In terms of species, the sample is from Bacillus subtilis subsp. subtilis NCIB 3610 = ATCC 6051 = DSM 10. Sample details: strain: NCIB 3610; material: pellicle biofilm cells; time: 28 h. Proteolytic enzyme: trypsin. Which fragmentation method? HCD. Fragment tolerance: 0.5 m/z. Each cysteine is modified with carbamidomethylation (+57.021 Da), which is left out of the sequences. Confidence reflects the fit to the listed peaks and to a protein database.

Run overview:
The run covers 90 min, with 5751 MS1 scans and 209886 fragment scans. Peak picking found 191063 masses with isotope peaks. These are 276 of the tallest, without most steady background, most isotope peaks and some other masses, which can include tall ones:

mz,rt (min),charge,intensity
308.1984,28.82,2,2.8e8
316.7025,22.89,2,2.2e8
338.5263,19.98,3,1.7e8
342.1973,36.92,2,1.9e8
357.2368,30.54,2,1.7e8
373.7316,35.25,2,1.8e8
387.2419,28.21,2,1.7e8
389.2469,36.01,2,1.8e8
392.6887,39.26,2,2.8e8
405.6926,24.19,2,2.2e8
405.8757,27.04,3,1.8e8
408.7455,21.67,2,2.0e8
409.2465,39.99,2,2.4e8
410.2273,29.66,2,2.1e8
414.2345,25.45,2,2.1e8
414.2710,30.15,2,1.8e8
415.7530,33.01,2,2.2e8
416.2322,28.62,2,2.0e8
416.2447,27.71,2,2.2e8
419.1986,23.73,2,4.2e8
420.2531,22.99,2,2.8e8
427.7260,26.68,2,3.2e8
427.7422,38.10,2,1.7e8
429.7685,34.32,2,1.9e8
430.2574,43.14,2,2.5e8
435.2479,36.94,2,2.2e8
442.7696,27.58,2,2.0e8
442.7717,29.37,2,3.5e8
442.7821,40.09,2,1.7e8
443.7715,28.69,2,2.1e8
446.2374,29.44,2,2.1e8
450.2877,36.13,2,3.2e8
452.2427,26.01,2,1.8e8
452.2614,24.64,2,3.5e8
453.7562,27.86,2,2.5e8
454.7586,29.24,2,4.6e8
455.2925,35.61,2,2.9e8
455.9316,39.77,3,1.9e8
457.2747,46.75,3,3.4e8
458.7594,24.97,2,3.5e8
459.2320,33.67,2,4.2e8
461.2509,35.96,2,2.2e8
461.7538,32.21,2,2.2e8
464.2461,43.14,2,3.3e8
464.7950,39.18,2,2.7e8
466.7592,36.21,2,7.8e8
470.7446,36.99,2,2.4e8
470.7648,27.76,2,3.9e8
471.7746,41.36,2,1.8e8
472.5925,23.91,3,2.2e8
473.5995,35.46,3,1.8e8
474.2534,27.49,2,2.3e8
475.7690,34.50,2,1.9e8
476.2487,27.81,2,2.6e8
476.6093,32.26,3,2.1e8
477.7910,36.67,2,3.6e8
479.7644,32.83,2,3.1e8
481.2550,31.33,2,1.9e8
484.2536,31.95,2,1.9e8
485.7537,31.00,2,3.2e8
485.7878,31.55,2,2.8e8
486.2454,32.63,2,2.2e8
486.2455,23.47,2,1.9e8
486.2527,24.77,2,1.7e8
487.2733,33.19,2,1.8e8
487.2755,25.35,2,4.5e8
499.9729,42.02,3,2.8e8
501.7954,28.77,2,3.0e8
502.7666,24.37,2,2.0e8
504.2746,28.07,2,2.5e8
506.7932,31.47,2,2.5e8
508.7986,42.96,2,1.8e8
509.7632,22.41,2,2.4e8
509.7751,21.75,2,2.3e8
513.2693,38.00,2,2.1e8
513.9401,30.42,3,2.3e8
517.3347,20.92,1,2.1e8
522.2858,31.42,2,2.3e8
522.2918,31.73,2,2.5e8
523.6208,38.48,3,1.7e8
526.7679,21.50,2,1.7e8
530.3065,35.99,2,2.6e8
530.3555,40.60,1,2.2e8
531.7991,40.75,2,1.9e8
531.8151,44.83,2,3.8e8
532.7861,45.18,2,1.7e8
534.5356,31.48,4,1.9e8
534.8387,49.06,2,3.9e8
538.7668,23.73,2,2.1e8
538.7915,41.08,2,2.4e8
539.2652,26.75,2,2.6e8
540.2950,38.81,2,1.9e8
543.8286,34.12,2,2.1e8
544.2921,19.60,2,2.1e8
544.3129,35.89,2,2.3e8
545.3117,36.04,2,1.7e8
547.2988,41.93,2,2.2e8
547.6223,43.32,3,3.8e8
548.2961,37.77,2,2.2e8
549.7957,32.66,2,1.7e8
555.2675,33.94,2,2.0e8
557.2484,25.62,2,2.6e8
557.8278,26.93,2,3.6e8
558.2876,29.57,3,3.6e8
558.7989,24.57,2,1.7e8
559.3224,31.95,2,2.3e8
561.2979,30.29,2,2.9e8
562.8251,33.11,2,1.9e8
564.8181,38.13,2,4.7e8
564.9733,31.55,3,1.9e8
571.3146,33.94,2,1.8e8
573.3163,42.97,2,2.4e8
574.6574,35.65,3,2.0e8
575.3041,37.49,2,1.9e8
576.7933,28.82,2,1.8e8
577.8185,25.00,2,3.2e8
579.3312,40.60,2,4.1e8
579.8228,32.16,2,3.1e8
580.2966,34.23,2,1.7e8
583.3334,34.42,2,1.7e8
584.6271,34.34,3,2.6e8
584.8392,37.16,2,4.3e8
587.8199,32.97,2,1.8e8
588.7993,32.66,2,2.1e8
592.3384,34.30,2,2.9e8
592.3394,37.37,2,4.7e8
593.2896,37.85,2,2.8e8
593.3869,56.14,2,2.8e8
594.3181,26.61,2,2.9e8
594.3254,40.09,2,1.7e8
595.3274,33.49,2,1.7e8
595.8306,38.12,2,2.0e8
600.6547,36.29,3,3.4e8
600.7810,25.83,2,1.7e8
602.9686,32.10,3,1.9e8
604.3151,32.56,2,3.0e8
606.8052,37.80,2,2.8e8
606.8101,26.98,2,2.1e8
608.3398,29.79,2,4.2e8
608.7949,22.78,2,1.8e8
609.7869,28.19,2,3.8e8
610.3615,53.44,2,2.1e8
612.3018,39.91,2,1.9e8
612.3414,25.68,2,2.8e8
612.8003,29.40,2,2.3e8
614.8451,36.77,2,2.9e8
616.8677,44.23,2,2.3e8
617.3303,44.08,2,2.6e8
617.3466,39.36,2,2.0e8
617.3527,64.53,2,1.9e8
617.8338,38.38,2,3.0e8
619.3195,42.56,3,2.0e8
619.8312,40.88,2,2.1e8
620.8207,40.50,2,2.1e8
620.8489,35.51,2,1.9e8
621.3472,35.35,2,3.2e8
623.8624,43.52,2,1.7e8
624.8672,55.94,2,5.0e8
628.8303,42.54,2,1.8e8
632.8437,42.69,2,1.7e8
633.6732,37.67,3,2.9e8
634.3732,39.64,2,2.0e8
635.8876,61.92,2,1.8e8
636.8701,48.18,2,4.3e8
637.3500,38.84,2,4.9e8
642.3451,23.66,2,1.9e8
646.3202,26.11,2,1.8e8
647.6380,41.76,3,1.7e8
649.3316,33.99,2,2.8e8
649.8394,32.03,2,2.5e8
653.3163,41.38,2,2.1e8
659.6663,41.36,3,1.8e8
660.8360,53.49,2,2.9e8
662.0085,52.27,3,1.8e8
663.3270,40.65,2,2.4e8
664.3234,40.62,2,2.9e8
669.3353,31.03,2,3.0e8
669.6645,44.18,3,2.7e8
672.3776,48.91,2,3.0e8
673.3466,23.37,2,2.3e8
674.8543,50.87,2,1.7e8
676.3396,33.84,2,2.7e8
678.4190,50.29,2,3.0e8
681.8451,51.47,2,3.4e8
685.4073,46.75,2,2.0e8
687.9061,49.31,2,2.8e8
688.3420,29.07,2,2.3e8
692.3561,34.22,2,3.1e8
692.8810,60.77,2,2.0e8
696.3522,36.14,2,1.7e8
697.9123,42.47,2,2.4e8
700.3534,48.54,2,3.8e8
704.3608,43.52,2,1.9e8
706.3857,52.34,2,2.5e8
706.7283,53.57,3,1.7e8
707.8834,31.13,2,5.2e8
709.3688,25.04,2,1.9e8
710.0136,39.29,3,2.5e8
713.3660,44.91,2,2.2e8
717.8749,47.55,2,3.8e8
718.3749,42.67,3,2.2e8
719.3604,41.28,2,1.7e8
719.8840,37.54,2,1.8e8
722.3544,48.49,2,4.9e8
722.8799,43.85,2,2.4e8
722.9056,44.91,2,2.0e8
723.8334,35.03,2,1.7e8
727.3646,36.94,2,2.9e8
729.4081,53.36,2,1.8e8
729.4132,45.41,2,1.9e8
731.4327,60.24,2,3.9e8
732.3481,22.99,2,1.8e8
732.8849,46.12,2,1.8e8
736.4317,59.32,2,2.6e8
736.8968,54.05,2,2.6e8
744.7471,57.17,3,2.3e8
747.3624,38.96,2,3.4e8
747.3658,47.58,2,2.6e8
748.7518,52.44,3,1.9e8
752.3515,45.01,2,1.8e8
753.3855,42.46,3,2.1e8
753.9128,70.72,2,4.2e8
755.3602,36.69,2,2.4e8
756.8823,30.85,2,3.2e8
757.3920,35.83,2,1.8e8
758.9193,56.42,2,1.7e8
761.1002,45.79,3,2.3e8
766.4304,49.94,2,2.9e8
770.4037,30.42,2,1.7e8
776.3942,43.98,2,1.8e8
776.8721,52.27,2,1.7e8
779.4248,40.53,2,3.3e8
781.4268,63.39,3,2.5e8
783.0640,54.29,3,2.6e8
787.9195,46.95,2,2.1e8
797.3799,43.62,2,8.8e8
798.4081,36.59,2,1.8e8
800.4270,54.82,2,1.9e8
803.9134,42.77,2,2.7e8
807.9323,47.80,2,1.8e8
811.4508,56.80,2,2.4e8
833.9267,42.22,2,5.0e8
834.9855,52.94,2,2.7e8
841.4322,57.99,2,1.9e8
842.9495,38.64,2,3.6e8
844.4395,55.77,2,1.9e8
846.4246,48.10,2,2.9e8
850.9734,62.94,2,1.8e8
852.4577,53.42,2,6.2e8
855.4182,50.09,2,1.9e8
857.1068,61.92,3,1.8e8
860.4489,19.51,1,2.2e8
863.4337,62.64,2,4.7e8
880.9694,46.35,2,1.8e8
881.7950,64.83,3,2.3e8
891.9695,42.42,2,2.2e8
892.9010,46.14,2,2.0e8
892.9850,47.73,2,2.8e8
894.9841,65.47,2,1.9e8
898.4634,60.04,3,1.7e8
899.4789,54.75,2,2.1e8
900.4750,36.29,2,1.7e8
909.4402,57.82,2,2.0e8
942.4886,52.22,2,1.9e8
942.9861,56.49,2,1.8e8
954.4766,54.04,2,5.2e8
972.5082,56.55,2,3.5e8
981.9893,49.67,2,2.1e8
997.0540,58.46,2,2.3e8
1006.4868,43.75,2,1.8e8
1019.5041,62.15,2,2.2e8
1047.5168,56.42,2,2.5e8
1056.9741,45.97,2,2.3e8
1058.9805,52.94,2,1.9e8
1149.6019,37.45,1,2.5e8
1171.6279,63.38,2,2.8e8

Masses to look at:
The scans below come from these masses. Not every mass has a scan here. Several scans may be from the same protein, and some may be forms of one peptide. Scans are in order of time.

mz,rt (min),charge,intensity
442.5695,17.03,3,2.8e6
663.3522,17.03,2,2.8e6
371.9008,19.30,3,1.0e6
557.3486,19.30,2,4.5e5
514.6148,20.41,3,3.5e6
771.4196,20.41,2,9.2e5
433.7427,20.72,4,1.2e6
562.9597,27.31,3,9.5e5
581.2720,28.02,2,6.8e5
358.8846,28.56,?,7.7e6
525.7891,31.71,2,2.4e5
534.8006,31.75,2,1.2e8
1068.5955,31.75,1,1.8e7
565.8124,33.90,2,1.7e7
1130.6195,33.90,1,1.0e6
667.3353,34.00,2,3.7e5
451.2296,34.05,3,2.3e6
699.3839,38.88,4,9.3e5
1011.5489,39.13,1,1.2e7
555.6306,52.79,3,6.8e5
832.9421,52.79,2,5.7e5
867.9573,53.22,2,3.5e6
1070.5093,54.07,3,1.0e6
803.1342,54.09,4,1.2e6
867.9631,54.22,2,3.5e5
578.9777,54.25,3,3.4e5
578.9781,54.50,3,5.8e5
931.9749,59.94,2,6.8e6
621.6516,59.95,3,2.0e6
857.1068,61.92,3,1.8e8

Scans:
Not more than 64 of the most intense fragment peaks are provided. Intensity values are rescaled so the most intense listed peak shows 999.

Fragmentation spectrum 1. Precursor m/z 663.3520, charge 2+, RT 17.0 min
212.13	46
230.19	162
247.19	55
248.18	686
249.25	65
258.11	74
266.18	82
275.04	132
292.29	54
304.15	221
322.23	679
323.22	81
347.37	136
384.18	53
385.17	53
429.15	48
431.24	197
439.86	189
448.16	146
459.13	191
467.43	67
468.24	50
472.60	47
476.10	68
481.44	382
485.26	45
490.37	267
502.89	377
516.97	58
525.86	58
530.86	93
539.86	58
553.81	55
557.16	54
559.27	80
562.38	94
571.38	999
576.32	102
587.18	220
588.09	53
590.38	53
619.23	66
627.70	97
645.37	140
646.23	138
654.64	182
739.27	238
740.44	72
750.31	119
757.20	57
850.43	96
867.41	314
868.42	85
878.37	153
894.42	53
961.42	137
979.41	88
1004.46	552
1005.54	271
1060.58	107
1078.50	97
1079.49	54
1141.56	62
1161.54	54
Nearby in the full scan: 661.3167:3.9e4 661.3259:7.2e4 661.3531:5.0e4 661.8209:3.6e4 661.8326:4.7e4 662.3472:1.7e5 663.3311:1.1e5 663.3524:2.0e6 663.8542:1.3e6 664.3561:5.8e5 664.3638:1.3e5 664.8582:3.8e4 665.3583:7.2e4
Annotation:
y2-H2O+ 230.19
y2+ 248.18
b3-H2O+ 304.15
b3+ 322.23
y3+ 347.37
a4+ or y4-NH3+ 431.24
b7++ 439.86
y4+ 448.16
b4+ 459.13
b8++ 490.37
y8++ 502.89
y9-H2O++ 562.38
y9++ 571.38
y5+ 576.32
b5+ 587.18
b5+ isotope 588.09
y10++ 627.70
precursor-H2O++ 654.64
y6+ 739.27
y6+ isotope 740.44
b6+ 750.31
y7-NH3+ or a7+ 850.43
y7+ 867.41
y7+ isotope 868.42
b7+ 878.37
b8-H2O+ 961.42
b8+ 979.41
y8+ 1004.46
y8+ isotope 1005.54
b9-H2O+ 1060.58
b9+ 1078.50
b9+ isotope 1079.49
y9+ 1141.56
b10-H2O+ 1161.54
Peptide candidates:
  ALHHQYQTVTK [almost certain]
Source protein: Putative teichuronic acid biosynthesis glycosyltransferase TuaC (tuaC, O32272)

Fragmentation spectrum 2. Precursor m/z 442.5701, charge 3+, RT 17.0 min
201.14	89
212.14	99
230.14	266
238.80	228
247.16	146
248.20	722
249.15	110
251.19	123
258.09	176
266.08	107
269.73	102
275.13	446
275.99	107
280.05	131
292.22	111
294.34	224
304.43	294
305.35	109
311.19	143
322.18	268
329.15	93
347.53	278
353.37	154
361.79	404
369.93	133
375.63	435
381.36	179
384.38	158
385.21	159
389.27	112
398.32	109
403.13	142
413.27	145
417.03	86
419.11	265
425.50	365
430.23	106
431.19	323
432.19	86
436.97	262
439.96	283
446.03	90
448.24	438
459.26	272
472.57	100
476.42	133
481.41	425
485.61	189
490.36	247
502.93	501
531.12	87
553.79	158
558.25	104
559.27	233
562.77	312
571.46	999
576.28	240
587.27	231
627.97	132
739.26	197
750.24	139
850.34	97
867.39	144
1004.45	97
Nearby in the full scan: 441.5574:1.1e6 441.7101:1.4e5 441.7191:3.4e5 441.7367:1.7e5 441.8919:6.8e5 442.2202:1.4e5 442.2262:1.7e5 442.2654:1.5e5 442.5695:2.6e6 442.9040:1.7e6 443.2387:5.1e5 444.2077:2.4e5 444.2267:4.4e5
Same neutral mass as scan 1, at another charge and at about the same time. Recurring here: scan 1's y2+, y4+, y5+, y7+, y8+, y8++, y9++ and y10++.
Annotation:
y2-H2O+ or b4++ 230.14
y2+ 248.20
b5++ 294.34
b3+ 322.18
b6++ 375.63
y4-H2O+ 430.23
b7++ 439.96
y4+ 448.24
b4+ 459.26
b8-H2O++ 481.41
b8++ 490.36
y8++ 502.93
y9++ 571.46
y5+ 576.28
b5+ 587.27
y10++ 627.97
y7+ 867.39
y8+ 1004.45
Peptide candidates:
  ALHHQYQTVTK [almost certain]
Source protein: Putative teichuronic acid biosynthesis glycosyltransferase TuaC (tuaC, O32272)

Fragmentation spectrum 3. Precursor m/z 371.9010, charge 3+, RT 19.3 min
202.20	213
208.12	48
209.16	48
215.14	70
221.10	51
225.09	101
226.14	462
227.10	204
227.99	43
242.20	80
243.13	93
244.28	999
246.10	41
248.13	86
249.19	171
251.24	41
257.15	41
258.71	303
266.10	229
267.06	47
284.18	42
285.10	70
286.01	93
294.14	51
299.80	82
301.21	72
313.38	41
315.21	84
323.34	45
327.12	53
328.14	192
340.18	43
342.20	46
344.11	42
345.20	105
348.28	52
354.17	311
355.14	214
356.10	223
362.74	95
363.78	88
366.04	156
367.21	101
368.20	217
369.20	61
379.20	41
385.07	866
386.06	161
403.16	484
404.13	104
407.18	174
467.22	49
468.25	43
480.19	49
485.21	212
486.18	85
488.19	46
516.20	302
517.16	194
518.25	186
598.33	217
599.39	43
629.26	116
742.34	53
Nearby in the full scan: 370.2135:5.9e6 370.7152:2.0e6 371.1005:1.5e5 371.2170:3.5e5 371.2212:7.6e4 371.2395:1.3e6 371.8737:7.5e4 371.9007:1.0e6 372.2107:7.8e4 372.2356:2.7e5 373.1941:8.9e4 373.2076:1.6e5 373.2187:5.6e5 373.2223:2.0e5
Annotation:
b3++ 202.20
y2-H2O+ 226.14
y4++ 243.13
y2+ 244.28
b2-H2O+ or b6+++ 248.13
b4++ 258.71
b2+ 266.10
y5++ 299.80
b5++ 315.21
y3-H2O+ 354.17
y6++ 356.10
b6-H2O++ 362.74
precursor-H2O+++ 366.04
b3-H2O+ 385.07
b3+ 403.16
b3+ isotope 404.13
y4+ 485.21
y4+ isotope 486.18
b4+ 516.20
y5+ 598.33
y5+ isotope 599.39
b5+ 629.26
b6+ 742.34
Peptide candidates:
  HQHLLIKPK [almost certain]
Source protein: Putative teichuronic acid biosynthesis glycosyltransferase TuaC (tuaC, O32272)

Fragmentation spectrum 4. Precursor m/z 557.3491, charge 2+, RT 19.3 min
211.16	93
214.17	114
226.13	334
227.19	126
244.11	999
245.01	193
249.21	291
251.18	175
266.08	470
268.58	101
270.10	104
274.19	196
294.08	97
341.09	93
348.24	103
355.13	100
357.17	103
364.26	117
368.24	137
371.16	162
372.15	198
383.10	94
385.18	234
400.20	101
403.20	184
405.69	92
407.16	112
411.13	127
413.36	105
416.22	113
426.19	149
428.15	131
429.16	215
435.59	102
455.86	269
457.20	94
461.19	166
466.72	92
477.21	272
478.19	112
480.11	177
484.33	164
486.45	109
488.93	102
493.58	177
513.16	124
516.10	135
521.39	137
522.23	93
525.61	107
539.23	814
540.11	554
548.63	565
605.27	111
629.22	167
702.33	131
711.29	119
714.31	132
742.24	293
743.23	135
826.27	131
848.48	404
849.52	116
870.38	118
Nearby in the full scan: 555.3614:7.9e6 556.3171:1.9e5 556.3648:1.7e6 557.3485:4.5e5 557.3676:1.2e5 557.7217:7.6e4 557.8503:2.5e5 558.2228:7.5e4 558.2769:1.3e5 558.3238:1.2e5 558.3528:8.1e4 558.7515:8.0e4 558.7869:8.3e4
Same neutral mass as scan 3, at another charge and at about the same time. The peaks in common include scan 3's b2+, b3+, b4+, b5+ and y2+.
Annotation:
y2-H2O+ 226.13
y2+ 244.11
b2+ 266.08
y3-NH3+ 355.13
y3+ 372.15
b3-H2O+ 385.18
b3+ 403.20
y8++ 488.93
b4+ 516.10
precursor-H2O++ 548.63
b5+ 629.22
y7+ 848.48
y7+ isotope 849.52
b7+ 870.38
Peptide candidates:
  HQHLLIKPK [almost certain]
Source protein: Putative teichuronic acid biosynthesis glycosyltransferase TuaC (tuaC, O32272)

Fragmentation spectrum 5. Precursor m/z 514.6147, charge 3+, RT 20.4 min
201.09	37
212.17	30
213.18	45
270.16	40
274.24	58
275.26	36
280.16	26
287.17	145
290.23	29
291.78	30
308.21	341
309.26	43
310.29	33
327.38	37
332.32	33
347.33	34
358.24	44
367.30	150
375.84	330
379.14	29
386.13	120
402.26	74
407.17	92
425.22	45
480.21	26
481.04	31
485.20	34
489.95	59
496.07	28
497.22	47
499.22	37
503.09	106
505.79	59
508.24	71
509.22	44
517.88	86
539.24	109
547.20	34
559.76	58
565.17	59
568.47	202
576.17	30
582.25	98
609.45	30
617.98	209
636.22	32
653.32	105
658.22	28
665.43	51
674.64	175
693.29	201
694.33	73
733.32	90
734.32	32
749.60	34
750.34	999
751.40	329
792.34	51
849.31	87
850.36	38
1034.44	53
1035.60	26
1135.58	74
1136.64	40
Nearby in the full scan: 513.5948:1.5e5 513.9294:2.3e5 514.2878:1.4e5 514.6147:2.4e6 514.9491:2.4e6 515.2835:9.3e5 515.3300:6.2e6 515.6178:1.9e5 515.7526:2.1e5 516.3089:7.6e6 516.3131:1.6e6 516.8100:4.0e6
Annotation:
y4++ 270.16
a3+ 280.16
b3+ 308.21
b7++ 347.33
y6++ 375.84
y3+ 402.26
b4+ 407.17
y7++ 425.22
b5+ 508.24
y9++ 517.88
y4+ 539.24
b6-H2O+ 547.20
b6+ 565.17
y10++ 568.47
y11++ 617.98
y5+ 653.32
y12++ 674.64
b7+ 693.29
b7+ isotope 694.33
y6-NH3+ 733.32
y6-NH3+ isotope 734.32
y6+ 750.34
y6+ isotope 751.40
b8+ 792.34
y7+ 849.31
y7+ isotope 850.36
y9+ 1034.44
y9+ isotope 1035.60
y10+ 1135.58
y10+ isotope 1136.64
Peptide candidates:
  GHIVTGQVPNHQVR [almost certain]
Source protein: Putative teichuronic acid biosynthesis glycosyltransferase TuaC (tuaC, O32272)

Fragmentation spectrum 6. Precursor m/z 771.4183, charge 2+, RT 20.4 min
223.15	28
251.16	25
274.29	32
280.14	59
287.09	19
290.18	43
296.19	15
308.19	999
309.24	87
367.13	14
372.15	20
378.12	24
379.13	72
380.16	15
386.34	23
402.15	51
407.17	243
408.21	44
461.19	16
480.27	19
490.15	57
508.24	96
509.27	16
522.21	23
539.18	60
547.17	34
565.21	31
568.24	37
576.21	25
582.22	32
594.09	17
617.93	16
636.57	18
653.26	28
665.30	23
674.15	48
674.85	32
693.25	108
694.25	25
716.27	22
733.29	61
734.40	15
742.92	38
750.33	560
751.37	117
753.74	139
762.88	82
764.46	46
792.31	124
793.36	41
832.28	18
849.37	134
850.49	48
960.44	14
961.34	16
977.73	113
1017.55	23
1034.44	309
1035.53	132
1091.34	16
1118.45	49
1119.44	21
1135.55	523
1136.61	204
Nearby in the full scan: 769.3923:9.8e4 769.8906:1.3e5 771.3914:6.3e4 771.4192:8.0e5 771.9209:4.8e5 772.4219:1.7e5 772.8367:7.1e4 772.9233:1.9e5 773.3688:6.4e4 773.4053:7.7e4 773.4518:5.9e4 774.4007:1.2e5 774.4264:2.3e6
The same neutral mass as scan 5, in a different charge state and at about the same time. Shared peaks include scan 5's y3+, y4+, y5+, y6+, y7+, y9+, y10+ and y10++.
Annotation:
a3+ 280.14
b3-H2O+ 290.18
b3+ 308.19
a4+ 379.13
y3+ 402.15
b4+ 407.17
b4+ isotope 408.21
b5-H2O+ 490.15
b5+ 508.24
b5+ isotope 509.27
y4-NH3+ 522.21
y4+ 539.18
b6-H2O+ 547.17
b6+ 565.21
y10++ 568.24
y5+ 653.26
b7+ 693.25
b7+ isotope 694.25
y6-NH3+ 733.29
y6-NH3+ isotope 734.40
y13++ 742.92
y6+ 750.33
y6+ isotope 751.37
a8+ 764.46
b8+ 792.31
b8+ isotope 793.36
y7+ 849.37
y7+ isotope 850.49
y9+ 1034.44
y9+ isotope 1035.53
y10-NH3+ 1118.45
y10-NH3+ isotope 1119.44
y10+ 1135.55
y10+ isotope 1136.61
Peptide candidates:
  GHIVTGQVPNHQVR [almost certain]
Source protein: Putative teichuronic acid biosynthesis glycosyltransferase TuaC (tuaC, O32272)

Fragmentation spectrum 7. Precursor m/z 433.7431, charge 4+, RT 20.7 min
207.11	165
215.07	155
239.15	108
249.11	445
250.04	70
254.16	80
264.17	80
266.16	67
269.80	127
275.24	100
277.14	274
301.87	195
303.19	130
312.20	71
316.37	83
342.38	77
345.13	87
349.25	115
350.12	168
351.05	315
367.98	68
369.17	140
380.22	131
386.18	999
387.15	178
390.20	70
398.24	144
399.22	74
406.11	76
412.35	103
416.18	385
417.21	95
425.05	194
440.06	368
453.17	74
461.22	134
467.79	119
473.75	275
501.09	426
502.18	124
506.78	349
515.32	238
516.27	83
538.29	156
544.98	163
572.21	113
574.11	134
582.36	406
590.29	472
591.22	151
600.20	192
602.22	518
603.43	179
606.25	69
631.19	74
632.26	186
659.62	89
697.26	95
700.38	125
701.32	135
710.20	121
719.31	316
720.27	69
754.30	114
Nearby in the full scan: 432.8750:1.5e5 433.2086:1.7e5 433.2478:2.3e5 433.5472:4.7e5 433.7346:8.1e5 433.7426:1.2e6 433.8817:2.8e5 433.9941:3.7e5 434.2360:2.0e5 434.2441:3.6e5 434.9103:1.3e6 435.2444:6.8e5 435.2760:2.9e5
Annotation: no ion series assigned
Peptide candidates: not identified

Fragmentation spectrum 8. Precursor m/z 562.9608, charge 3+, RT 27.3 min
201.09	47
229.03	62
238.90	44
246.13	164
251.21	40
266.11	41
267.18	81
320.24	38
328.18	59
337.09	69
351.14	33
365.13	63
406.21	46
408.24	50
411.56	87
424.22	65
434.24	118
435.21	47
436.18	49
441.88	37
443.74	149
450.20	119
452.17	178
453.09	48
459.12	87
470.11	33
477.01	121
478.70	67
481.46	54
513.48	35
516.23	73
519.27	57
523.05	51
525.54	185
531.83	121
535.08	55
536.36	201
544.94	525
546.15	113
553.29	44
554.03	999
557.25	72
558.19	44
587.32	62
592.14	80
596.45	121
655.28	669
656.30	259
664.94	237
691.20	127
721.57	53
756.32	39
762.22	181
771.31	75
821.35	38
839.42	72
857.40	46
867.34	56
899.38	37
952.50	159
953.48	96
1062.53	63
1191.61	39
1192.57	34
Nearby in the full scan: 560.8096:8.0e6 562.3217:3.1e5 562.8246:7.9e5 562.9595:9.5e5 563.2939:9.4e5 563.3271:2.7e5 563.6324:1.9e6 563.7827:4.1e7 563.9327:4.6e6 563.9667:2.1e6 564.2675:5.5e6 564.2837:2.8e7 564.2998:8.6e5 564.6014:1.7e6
Annotation: no ion series assigned
Peptide candidates: no peptide assigned

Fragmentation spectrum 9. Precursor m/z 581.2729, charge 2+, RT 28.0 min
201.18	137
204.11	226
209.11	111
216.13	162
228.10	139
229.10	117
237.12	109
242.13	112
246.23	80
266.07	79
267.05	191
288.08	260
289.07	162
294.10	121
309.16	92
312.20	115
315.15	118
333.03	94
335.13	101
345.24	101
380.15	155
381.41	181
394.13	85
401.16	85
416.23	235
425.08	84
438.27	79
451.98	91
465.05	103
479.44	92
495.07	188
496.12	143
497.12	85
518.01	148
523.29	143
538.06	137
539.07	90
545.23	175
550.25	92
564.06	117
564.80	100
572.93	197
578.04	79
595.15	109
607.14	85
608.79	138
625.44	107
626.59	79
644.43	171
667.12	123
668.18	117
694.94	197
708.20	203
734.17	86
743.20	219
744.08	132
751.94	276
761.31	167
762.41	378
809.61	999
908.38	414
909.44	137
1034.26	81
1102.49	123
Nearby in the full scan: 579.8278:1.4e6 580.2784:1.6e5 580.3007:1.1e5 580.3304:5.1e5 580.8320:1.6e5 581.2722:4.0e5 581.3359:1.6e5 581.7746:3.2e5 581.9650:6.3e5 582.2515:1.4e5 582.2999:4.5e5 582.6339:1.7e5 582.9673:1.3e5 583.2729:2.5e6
Annotation:
y2+ 204.11
b2+ 288.08
y3-NH3+ 315.15
y6++ 381.41
b3+ 401.16
y4+ or y8++ 495.07
b4+ 538.06
b5+ 667.12
y6+ 761.31
Peptide candidates:
  (ac)-MNIHEYQGK [almost certain]
Source protein: Succinate--CoA ligase [ADP-forming] subunit beta (sucC, P80886)

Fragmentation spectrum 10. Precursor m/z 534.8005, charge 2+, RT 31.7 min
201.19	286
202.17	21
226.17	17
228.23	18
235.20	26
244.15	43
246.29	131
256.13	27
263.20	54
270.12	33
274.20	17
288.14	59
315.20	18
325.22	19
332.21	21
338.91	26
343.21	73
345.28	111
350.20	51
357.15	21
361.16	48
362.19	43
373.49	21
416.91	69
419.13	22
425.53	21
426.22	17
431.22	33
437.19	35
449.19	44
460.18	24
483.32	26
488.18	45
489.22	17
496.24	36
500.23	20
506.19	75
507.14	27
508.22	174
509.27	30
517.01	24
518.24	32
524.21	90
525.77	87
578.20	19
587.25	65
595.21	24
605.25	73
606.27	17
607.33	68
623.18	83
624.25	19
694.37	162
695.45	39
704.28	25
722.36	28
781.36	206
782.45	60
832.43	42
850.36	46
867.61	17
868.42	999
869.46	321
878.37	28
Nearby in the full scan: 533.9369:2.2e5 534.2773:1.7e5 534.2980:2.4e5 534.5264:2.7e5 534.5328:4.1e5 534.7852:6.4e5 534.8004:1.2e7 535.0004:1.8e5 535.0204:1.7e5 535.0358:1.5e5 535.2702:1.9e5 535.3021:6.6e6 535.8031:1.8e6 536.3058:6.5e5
Annotation:
b2+ 201.19
y2+ 246.29
b3-H2O+ 270.12
b3+ 288.14
y3+ 345.28
b4-H2O+ 357.15
y4+ 508.22
y4+ isotope 509.27
precursor-H2O++ 525.77
y5+ 607.33
y6+ 694.37
y6+ isotope 695.45
y7+ 781.36
y7+ isotope 782.45
y8-H2O+ 850.36
y8+ 868.42
y8+ isotope 869.46
Peptide candidates:
  SLSSSVYVVK [almost certain]
Source protein: Succinate--CoA ligase [ADP-forming] subunit beta (sucC, P80886)

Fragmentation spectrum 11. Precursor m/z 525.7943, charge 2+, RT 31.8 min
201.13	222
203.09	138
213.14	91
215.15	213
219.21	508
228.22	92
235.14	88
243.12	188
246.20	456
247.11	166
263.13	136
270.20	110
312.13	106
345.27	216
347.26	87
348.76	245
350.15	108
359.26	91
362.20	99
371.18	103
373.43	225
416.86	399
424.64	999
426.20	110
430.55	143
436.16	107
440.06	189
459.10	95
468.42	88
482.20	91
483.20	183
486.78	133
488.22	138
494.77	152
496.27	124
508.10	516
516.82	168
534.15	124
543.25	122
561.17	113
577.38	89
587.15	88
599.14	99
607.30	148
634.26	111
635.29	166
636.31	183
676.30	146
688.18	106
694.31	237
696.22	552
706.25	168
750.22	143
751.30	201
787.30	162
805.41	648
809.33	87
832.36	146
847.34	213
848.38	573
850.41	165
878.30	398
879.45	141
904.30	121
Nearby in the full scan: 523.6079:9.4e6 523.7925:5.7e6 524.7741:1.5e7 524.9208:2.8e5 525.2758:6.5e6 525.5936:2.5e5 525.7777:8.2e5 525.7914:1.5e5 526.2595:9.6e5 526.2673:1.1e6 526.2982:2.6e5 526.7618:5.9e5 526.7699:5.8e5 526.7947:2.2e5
Annotation:
b2+ 201.13
y2+ 246.20
b3+ 270.20
y3+ 345.27
y8-H2O++ 416.86
b5-H2O+ 426.20
precursor-H2O++ 516.82
b6+ 543.25
y5+ 607.30
y6+ 694.31
b7+ 706.25
b8+ 805.41
y8+ 850.41
Peptide candidates:
  SLS(-h2o)SSVYVVK [about even]
  SLSS(-h2o)SVYVVK [less likely]
  SLSSS(-h2o)VYVVK [less likely]
Same sequence; the site is what is uncertain.
Source protein: Succinate--CoA ligase [ADP-forming] subunit beta (sucC, P80886)

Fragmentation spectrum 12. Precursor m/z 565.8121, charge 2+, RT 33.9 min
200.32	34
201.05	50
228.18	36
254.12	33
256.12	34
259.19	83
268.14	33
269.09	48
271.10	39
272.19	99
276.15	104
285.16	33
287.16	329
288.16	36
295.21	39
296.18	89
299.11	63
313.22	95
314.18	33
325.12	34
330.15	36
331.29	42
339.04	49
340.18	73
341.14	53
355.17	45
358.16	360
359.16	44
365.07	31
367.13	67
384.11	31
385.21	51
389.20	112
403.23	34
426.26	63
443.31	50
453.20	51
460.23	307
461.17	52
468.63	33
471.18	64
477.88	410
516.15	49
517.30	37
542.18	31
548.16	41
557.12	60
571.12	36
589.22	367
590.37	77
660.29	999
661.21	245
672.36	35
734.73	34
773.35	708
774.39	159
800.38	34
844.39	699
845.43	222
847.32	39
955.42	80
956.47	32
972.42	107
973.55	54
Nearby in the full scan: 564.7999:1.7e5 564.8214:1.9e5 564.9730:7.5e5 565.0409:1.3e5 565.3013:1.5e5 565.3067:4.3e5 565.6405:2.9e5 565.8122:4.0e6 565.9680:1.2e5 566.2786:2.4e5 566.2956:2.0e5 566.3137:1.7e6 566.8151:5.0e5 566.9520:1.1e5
Annotation:
a3+ or y2-NH3+ 259.19
b3-H2O+ 269.09
y2+ 276.15
b3+ 287.16
a4+ 330.15
b4-H2O+ 340.18
b4+ 358.16
b4+ isotope 359.16
y3+ 389.20
b5-H2O+ 453.20
y4+ 460.23
y4+ isotope 461.17
b5+ 471.18
y9-H2O++ 477.88
b6+ 542.18
y5+ 589.22
y5+ isotope 590.37
y6+ 660.29
y6+ isotope 661.21
y7+ 773.35
y7+ isotope 774.39
y8+ 844.39
y8+ isotope 845.43
y9-NH3+ 955.42
b10+ 956.47
y9+ 972.42
y9+ isotope 973.55
Peptide candidates:
  SAQALAEAITR [almost certain]
Source protein: Putative teichuronic acid biosynthesis glycosyltransferase TuaC (tuaC, O32272)

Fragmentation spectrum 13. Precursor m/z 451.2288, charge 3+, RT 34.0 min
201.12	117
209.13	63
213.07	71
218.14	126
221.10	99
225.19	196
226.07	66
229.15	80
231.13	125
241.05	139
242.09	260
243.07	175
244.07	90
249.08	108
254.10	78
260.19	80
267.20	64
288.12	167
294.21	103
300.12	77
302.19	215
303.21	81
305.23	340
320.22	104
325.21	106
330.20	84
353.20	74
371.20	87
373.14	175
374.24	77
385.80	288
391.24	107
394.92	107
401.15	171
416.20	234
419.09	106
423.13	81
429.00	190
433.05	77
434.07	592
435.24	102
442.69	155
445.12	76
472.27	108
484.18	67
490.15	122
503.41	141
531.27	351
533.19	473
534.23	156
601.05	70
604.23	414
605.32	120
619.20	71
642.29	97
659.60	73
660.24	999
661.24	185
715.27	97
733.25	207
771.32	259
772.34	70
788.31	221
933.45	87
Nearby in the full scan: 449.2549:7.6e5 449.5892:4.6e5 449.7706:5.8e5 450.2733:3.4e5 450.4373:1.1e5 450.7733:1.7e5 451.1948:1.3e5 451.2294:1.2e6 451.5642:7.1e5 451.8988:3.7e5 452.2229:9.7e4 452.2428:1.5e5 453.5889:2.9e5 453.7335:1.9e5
Annotation:
y2+ 218.14
y5++ 267.20
y3-NH3+ 288.12
b3-H2O+ 300.12
y3+ 305.23
b4-H2O+ or b8-H2O++ 401.15
y4-H2O+ 416.20
b4+ 419.09
y4+ 434.07
y4+ isotope 435.24
b5-H2O+ 472.27
b5+ 490.15
y5+ 533.19
y5+ isotope 534.23
y6+ 604.23
y6+ isotope 605.32
b6+ 619.20
y7+ 733.25
y9+ 933.45
Peptide candidates:
  VAFTAEEAVESAK [almost certain]
Source protein: Succinate--CoA ligase [ADP-forming] subunit beta (sucC, P80886)

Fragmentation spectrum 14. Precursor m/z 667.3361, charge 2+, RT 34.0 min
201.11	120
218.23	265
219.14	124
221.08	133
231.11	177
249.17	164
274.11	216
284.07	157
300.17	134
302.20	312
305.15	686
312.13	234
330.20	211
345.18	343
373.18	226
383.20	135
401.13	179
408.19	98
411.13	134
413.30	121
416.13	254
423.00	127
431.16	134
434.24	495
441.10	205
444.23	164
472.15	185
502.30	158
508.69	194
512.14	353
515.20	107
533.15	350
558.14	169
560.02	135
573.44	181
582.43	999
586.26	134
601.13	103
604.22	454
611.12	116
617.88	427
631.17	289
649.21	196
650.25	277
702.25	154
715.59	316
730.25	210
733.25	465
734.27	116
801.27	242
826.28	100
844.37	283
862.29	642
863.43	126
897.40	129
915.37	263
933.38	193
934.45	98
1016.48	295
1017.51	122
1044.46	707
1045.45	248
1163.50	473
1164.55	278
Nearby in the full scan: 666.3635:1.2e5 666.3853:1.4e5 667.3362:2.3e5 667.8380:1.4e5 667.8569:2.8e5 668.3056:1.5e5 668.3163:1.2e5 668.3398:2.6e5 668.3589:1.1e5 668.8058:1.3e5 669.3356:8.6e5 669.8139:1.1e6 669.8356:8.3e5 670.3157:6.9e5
Relative to scan 13, the neutral mass is about 18.01 Da lighter. Recurring here: scan 13's y3+, y4+, y5+, y6+, y7+ and y9+. Shifted by that mass: that scan's b4+ to 401.13, b5+ to 472.15, b6+ to 601.13.
Annotation:
b3-H2O+ 300.17
y3+ 305.15
a4+ 373.18
b4-H2O+ 383.20
b4+ 401.13
y4-H2O+ 416.13
y4+ 434.24
a5+ 444.23
b5+ 472.15
y10++ 508.69
y5-H2O+ 515.20
y5+ 533.15
y11++ 582.43
y6-H2O+ 586.26
b6+ 601.13
y6+ 604.22
y12++ 617.88
a7+ 702.25
b7+ 730.25
y7+ 733.25
y7+ isotope 734.27
b8+ 801.27
y8-H2O+ 844.37
y8+ 862.29
y8+ isotope 863.43
y9-H2O+ 915.37
y9+ 933.38
y9+ isotope 934.45
y10+ 1016.48
y10+ isotope 1017.51
y11+ 1163.50
y11+ isotope 1164.55
Peptide candidates:
  VAFT(-h2o)AEEAVESAK [highly likely]
Source protein: Succinate--CoA ligase [ADP-forming] subunit beta (sucC, P80886)

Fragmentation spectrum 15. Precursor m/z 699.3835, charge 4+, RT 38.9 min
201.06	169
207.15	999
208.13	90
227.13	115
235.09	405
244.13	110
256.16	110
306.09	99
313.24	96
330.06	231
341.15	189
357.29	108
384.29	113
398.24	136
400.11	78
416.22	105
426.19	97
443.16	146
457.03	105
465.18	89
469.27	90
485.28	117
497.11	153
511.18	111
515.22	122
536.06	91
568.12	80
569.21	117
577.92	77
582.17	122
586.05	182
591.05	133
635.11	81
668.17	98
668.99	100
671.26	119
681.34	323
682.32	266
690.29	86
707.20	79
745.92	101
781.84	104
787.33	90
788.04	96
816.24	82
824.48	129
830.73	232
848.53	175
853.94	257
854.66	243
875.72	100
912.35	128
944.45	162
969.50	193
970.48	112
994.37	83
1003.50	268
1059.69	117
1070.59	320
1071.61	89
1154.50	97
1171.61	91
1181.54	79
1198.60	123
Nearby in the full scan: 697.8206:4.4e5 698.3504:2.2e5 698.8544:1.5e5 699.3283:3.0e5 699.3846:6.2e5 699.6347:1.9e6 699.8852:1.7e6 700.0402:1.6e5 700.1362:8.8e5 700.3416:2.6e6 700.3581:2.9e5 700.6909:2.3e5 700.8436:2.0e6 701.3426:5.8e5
Annotation:
a2+ 207.15
b2+ 235.09
b3+ 306.09
y3-H2O+ 398.24
y3+ 416.22
y9++ 485.28
y4+ 515.22
y16-H2O+++ 577.92
y16++ 875.72
y8+ 912.35
y9+ 969.50
y9+ isotope 970.48
y18++ 1003.50
y19++ 1059.69
y10+ 1070.59
y10+ isotope 1071.61
y11+ 1198.60
Peptide candidates:
  AYAEELLGK(but)TLVTHQTGPDGQVIKR [more likely than not]
Source protein: Succinate--CoA ligase [ADP-forming] subunit beta (sucC, P80886), if the peptide is right

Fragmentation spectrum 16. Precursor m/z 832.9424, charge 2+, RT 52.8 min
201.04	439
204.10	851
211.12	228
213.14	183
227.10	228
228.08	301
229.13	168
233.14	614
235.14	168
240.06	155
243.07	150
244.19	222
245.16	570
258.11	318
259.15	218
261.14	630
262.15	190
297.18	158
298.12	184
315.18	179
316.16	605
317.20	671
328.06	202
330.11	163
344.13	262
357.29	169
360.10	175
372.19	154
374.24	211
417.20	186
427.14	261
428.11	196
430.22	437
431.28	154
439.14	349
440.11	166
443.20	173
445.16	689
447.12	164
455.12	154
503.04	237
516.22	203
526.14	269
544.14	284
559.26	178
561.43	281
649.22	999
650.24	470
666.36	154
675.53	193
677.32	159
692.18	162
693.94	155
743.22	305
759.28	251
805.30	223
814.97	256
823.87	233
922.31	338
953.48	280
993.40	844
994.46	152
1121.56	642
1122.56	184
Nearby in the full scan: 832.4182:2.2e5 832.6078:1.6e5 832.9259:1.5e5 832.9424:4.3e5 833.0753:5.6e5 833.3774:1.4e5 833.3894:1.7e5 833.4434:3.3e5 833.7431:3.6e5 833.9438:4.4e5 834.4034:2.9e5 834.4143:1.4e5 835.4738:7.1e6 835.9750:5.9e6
Annotation:
b2+ 201.04
y2+ 204.10
b3-H2O+ 298.12
b3+ 316.16
y3+ 317.20
a4+ 417.20
b4-H2O+ 427.14
y4+ 430.22
y4+ isotope 431.28
b4+ 445.16
a5+ 516.22
b5-H2O+ 526.14
b5+ 544.14
y5+ 559.26
y10++ 561.43
y12++ 675.53
b7+ 743.22
y7+ 759.28
precursor-H2O++ 823.87
y8+ 922.31
y9+ 993.40
y9+ isotope 994.46
y10+ 1121.56
y10+ isotope 1122.56
Peptide candidates:
  SLDEVKAYAEELLGK [almost certain]
Source protein: Succinate--CoA ligase [ADP-forming] subunit beta (sucC, P80886)

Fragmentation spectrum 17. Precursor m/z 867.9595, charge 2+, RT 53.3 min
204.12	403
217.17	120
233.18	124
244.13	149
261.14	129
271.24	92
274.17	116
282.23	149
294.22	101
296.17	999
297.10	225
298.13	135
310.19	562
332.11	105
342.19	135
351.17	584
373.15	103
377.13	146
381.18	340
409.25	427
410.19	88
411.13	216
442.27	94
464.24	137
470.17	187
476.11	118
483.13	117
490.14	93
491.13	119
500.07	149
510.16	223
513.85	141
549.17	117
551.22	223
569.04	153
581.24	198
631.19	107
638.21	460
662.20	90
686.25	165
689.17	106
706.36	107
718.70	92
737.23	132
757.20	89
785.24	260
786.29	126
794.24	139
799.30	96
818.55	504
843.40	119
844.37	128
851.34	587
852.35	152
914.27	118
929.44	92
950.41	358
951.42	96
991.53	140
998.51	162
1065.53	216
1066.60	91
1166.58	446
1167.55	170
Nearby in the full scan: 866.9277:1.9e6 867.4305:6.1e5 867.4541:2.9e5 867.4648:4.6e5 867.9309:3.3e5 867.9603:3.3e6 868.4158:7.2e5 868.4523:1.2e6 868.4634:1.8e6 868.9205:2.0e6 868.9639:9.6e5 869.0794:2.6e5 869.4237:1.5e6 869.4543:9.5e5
Annotation:
y2+ 204.12
b3+ 296.17
y3+ 351.17
b4+ 409.25
b4+ isotope 410.19
y4+ 464.24
b5-H2O+ or y5+ 551.22
y6+ 638.21
b7+ 785.24
b7+ isotope 786.29
y16++ 818.55
y9+ 851.34
y9+ isotope 852.35
y10+ 950.41
y10+ isotope 951.42
b10+ 998.51
y11+ 1065.53
y11+ isotope 1066.60
y12+ 1166.58
y12+ isotope 1167.55
Peptide candidates:
  VPVICTDVGGVSSLFGK [almost certain]
Source protein: Putative teichuronic acid biosynthesis glycosyltransferase TuaC (tuaC, O32272)

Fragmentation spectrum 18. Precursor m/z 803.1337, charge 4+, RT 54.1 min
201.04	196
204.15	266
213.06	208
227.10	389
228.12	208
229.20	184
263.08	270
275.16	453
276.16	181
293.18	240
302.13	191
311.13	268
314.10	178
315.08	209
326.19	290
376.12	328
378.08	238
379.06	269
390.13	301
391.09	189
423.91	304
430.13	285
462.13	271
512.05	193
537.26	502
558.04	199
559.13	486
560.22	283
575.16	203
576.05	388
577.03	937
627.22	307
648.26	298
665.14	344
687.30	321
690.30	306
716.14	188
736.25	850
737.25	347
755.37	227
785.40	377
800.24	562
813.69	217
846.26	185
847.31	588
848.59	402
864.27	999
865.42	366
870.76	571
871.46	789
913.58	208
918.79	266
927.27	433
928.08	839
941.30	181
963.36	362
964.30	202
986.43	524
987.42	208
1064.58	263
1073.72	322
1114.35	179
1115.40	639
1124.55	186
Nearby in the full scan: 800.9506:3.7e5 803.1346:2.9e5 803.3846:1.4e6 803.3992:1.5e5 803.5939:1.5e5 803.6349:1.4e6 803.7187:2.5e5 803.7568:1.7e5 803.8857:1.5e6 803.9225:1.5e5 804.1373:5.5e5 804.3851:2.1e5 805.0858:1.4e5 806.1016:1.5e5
Annotation:
y2+ 204.15
y3+ 275.16
b2+ 293.18
y4+ 390.13
b3+ 430.13
y5+ 537.26
b8++ 558.04
b4+ 559.13
y6-NH3+ 648.26
y6+ 665.14
b5+ 687.30
b17+++ 716.14
y7+ 736.25
y7+ isotope 737.25
b6+ 800.24
b13++ 813.69
y8-H2O+ 846.26
y8+ 864.27
y8+ isotope 865.42
b14++ 870.76
b15++ 927.27
y9+ 963.36
y9+ isotope 964.30
b7+ 986.43
b7+ isotope 987.42
y10+ or b17-H2O++ 1064.58
b17++ 1073.72
b8+ 1114.35
Peptide candidates:
  YEHEQIWKPEVADDLYETVQAQFDAGK [almost certain]
Source protein: Putative teichuronic acid biosynthesis glycosyltransferase TuaC (tuaC, O32272)

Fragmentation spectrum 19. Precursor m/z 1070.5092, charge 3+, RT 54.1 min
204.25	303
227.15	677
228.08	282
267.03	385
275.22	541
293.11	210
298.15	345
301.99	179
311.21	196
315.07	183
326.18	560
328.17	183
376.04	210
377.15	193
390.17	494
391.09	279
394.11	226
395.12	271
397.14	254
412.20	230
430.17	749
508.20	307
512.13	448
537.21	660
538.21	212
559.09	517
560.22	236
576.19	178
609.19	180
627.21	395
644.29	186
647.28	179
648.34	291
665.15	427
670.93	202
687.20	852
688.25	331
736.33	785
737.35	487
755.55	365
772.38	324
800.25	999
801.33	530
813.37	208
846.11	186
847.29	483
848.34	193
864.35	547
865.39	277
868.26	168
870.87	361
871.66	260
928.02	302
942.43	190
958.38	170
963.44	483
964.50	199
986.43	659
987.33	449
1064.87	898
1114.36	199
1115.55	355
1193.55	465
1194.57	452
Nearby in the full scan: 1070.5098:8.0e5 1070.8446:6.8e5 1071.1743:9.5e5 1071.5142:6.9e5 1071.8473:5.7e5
The same neutral mass as scan 18, in a different charge state and at about the same time. Recurring here: that scan's y2+, y3+, y4+, y5+, y6+, y7+, y8+ and y9+.
Annotation:
y2+ 204.25
y3+ 275.22
b2+ 293.11
y4+ 390.17
b3-H2O+ 412.20
b3+ 430.17
y5+ 537.21
y5+ isotope 538.21
b4+ 559.09
b4+ isotope 560.22
y6-H2O+ 647.28
y6-NH3+ 648.34
y6+ 665.15
b10++ 670.93
b5+ 687.20
b5+ isotope 688.25
y7+ 736.33
y7+ isotope 737.35
b6+ 800.25
b6+ isotope 801.33
b13++ 813.37
y8+ 864.35
y8+ isotope 865.39
b14++ 870.87
a7+ 958.38
y9+ 963.44
y9+ isotope 964.50
b7+ 986.43
b7+ isotope 987.33
b8+ 1114.36
y11+ 1193.55
Peptide candidates:
  YEHEQIWKPEVADDLYETVQAQFDAGK [almost certain]
Source protein: Putative teichuronic acid biosynthesis glycosyltransferase TuaC (tuaC, O32272)

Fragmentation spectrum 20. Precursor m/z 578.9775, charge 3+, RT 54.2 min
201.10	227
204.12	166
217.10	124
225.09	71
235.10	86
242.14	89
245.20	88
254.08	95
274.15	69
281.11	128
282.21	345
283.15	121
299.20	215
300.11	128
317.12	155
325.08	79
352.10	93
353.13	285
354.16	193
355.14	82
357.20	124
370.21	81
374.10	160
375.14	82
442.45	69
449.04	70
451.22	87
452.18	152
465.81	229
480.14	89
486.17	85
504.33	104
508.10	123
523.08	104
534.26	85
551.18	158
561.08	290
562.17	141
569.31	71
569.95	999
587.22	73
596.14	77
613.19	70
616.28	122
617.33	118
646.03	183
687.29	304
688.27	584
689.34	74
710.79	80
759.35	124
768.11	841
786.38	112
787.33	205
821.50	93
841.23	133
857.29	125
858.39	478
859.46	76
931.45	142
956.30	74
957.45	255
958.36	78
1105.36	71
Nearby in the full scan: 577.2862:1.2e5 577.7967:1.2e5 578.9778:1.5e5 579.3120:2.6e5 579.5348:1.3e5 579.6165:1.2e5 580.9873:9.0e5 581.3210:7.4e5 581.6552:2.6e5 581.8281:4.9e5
Compared with scan 16, this peptide measures about 70.04 Da heavier. Shared peaks include that scan's b2+, y2+, y3+ and y7+. Moved by the same mass, divided by the ion's charge: that scan's y10++ to 596.14, y12++ to 710.79.
Annotation:
b2+ 201.10
y2+ 204.12
y3-H2O+ 299.20
y3+ 317.12
y10-H2O++ 587.22
y10++ 596.14
y11++ 646.03
y6+ 688.27
y6+ isotope 689.34
y12++ 710.79
y7+ 759.35
y13++ 768.11
Peptide candidates:
  SLDEVK(but)AYAEELLGK [more likely than not]
Source protein: Succinate--CoA ligase [ADP-forming] subunit beta (sucC, P80886), if the peptide is right

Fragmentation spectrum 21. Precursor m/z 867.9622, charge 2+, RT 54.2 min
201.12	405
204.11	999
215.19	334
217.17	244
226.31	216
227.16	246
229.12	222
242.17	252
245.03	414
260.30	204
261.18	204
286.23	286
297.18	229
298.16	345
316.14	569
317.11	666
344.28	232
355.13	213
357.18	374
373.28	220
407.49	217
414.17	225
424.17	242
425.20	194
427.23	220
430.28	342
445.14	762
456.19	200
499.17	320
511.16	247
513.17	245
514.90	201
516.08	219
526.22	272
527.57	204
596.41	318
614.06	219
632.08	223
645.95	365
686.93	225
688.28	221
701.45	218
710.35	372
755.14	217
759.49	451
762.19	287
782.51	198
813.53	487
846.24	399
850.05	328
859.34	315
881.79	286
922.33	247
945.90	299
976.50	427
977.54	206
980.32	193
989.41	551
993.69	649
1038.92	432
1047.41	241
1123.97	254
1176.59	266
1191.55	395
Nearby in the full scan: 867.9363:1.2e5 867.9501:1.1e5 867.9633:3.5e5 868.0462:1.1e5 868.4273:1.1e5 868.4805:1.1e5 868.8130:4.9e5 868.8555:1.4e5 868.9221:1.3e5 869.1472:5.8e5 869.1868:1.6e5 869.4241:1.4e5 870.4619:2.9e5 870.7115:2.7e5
Compared with scan 16, this peptide measures about 70.04 Da heavier. The peaks in common include scan 16's b3+, b4+, y2+, y3+, y4+, y7+, y8+ and y9+. Moved by the same mass, divided by the ion's charge: scan 16's b7+ to 813.53, y10+ to 1191.55, y10++ to 596.41, y12++ to 710.35.
Annotation:
b2+ 201.12
y2+ 204.11
b3-H2O+ 298.16
b3+ 316.14
y3+ 317.11
b4-H2O+ 427.23
y4+ 430.28
b4+ 445.14
b5-H2O+ 526.22
y10++ 596.41
y11++ 645.95
y6+ 688.28
y12++ 710.35
y7+ 759.49
b7+ 813.53
precursor-H2O++ 859.34
y8+ 922.33
b8+ 976.50
b8+ isotope 977.54
y9+ 993.69
b9+ 1047.41
b10+ 1176.59
y10+ 1191.55
Peptide candidates:
  SLDEVK(but)AYAEELLGK [highly likely]
Source protein: Succinate--CoA ligase [ADP-forming] subunit beta (sucC, P80886)

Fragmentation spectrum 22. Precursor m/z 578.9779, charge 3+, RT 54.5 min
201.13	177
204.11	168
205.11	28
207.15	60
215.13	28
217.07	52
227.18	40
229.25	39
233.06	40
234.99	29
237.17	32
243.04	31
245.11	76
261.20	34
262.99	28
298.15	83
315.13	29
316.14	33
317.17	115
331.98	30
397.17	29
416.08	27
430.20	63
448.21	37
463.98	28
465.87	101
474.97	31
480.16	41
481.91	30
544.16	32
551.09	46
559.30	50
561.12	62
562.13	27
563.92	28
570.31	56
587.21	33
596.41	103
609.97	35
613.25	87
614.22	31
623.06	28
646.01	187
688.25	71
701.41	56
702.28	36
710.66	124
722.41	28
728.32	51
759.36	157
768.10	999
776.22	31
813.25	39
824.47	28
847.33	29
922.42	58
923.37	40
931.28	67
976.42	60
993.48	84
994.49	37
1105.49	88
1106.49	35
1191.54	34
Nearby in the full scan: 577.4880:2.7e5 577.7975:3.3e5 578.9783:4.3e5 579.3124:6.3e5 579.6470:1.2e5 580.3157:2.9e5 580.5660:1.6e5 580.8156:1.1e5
Same neutral mass as scan 21, in a different charge state and at about the same time. The peaks in common include that scan's y6+, y7+, y8+, y9+, y10+, y10++, y11++ and y12++.
Annotation:
b2+ 201.13
y2+ 204.11
b3-H2O+ 298.15
b3+ 316.14
y3+ 317.17
y4+ 430.20
b5+ 544.16
y5+ 559.30
y10++ 596.41
y11++ 646.01
y6+ 688.25
y12++ 710.66
y7+ 759.36
y13++ 768.10
y14++ 824.47
y8+ 922.42
y8+ isotope 923.37
b8+ 976.42
y9+ 993.48
y9+ isotope 994.49
y10+ 1191.54
Peptide candidates:
  SLDEVK(but)AYAEELLGK [more likely than not]
Source protein: Succinate--CoA ligase [ADP-forming] subunit beta (sucC, P80886), if the peptide is right

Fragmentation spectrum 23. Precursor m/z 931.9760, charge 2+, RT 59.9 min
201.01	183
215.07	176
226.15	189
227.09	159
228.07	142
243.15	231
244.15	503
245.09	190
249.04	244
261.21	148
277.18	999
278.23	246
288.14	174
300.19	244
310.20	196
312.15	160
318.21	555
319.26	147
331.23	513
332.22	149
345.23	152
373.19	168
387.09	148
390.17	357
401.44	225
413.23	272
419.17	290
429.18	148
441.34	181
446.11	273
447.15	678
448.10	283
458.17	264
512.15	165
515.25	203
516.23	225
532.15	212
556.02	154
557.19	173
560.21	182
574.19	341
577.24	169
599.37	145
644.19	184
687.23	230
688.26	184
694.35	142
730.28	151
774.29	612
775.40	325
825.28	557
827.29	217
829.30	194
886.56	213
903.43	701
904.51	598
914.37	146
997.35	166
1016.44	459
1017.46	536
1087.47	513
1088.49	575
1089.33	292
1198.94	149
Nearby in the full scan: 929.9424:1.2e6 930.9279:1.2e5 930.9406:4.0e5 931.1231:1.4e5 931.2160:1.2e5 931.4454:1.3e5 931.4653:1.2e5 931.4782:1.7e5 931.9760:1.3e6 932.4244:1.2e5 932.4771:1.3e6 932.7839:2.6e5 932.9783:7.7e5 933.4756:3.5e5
Annotation:
y2-H2O+ 226.15
y2+ 244.15
b3-H2O+ 300.19
b3+ 318.21
y3+ 331.23
a4+ 419.17
b4-H2O+ 429.18
y4+ 446.11
b4+ 447.15
b4+ isotope 448.10
a5+ 532.15
y5-NH3+ 557.19
b5+ 560.21
y5+ 574.19
y6+ 687.23
y7+ 774.29
y7+ isotope 775.40
b8-H2O+ 829.30
y8+ 903.43
y9+ 1016.44
y10+ 1087.47
Peptide candidates:
  GIFELSEAIESLQDSPK [almost certain]
Source protein: Putative teichuronic acid biosynthesis glycosyltransferase TuaC (tuaC, O32272)

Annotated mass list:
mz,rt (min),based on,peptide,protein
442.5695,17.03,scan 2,ALHHQYQTVTK,tuaC
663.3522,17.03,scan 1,ALHHQYQTVTK,tuaC
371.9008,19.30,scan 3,HQHLLIKPK,tuaC
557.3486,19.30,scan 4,HQHLLIKPK,tuaC
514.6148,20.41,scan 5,GHIVTGQVPNHQVR,tuaC
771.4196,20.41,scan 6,GHIVTGQVPNHQVR,tuaC
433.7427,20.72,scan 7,not assigned,-
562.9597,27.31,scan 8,not assigned,-
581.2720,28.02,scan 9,(ac)-MNIHEYQGK,sucC
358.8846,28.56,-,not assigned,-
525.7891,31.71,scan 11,SLS(-h2o)SSVYVVK (site uncertain),sucC
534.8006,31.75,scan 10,SLSSSVYVVK,sucC
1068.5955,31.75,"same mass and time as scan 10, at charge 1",SLSSSVYVVK,sucC
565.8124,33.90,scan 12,SAQALAEAITR,tuaC
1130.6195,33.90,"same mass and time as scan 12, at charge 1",SAQALAEAITR,tuaC
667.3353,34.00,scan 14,VAFT(-h2o)AEEAVESAK,sucC
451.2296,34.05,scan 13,VAFTAEEAVESAK,sucC
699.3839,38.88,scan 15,AYAEELLGK(but)TLVTHQTGPDGQVIKR (uncertain),"sucC, if the peptide is right"
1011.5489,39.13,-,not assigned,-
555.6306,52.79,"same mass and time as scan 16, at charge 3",SLDEVKAYAEELLGK,sucC
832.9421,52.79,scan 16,SLDEVKAYAEELLGK,sucC
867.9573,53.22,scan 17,VPVICTDVGGVSSLFGK,tuaC
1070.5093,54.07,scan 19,YEHEQIWKPEVADDLYETVQAQFDAGK,tuaC
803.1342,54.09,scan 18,YEHEQIWKPEVADDLYETVQAQFDAGK,tuaC
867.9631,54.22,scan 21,SLDEVK(but)AYAEELLGK,sucC
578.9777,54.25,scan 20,SLDEVK(but)AYAEELLGK (uncertain),"sucC, if the peptide is right"
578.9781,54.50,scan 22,SLDEVK(but)AYAEELLGK (uncertain),"sucC, if the peptide is right"
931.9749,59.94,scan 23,GIFELSEAIESLQDSPK,tuaC
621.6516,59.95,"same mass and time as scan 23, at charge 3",GIFELSEAIESLQDSPK,tuaC
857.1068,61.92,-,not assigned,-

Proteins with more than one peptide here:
- Scans 1, 2, 3, 4, 5, 6, 12, 17, 18, 19 and 23: 7 peptides of Putative teichuronic acid biosynthesis glycosyltransferase TuaC (tuaC, O32272). These scans cover residues 233-249, 266-279, 309-372 and 376-386 of its 389 residues.
- Scans 9, 10, 11, 13, 14, 16 and 21: 4 peptides of Succinate--CoA ligase [ADP-forming] subunit beta (sucC, P80886). These scans cover residues 1-9, 24-46 and 65-79 of its 385 residues. Scans 15, 20 and 22 may belong here too.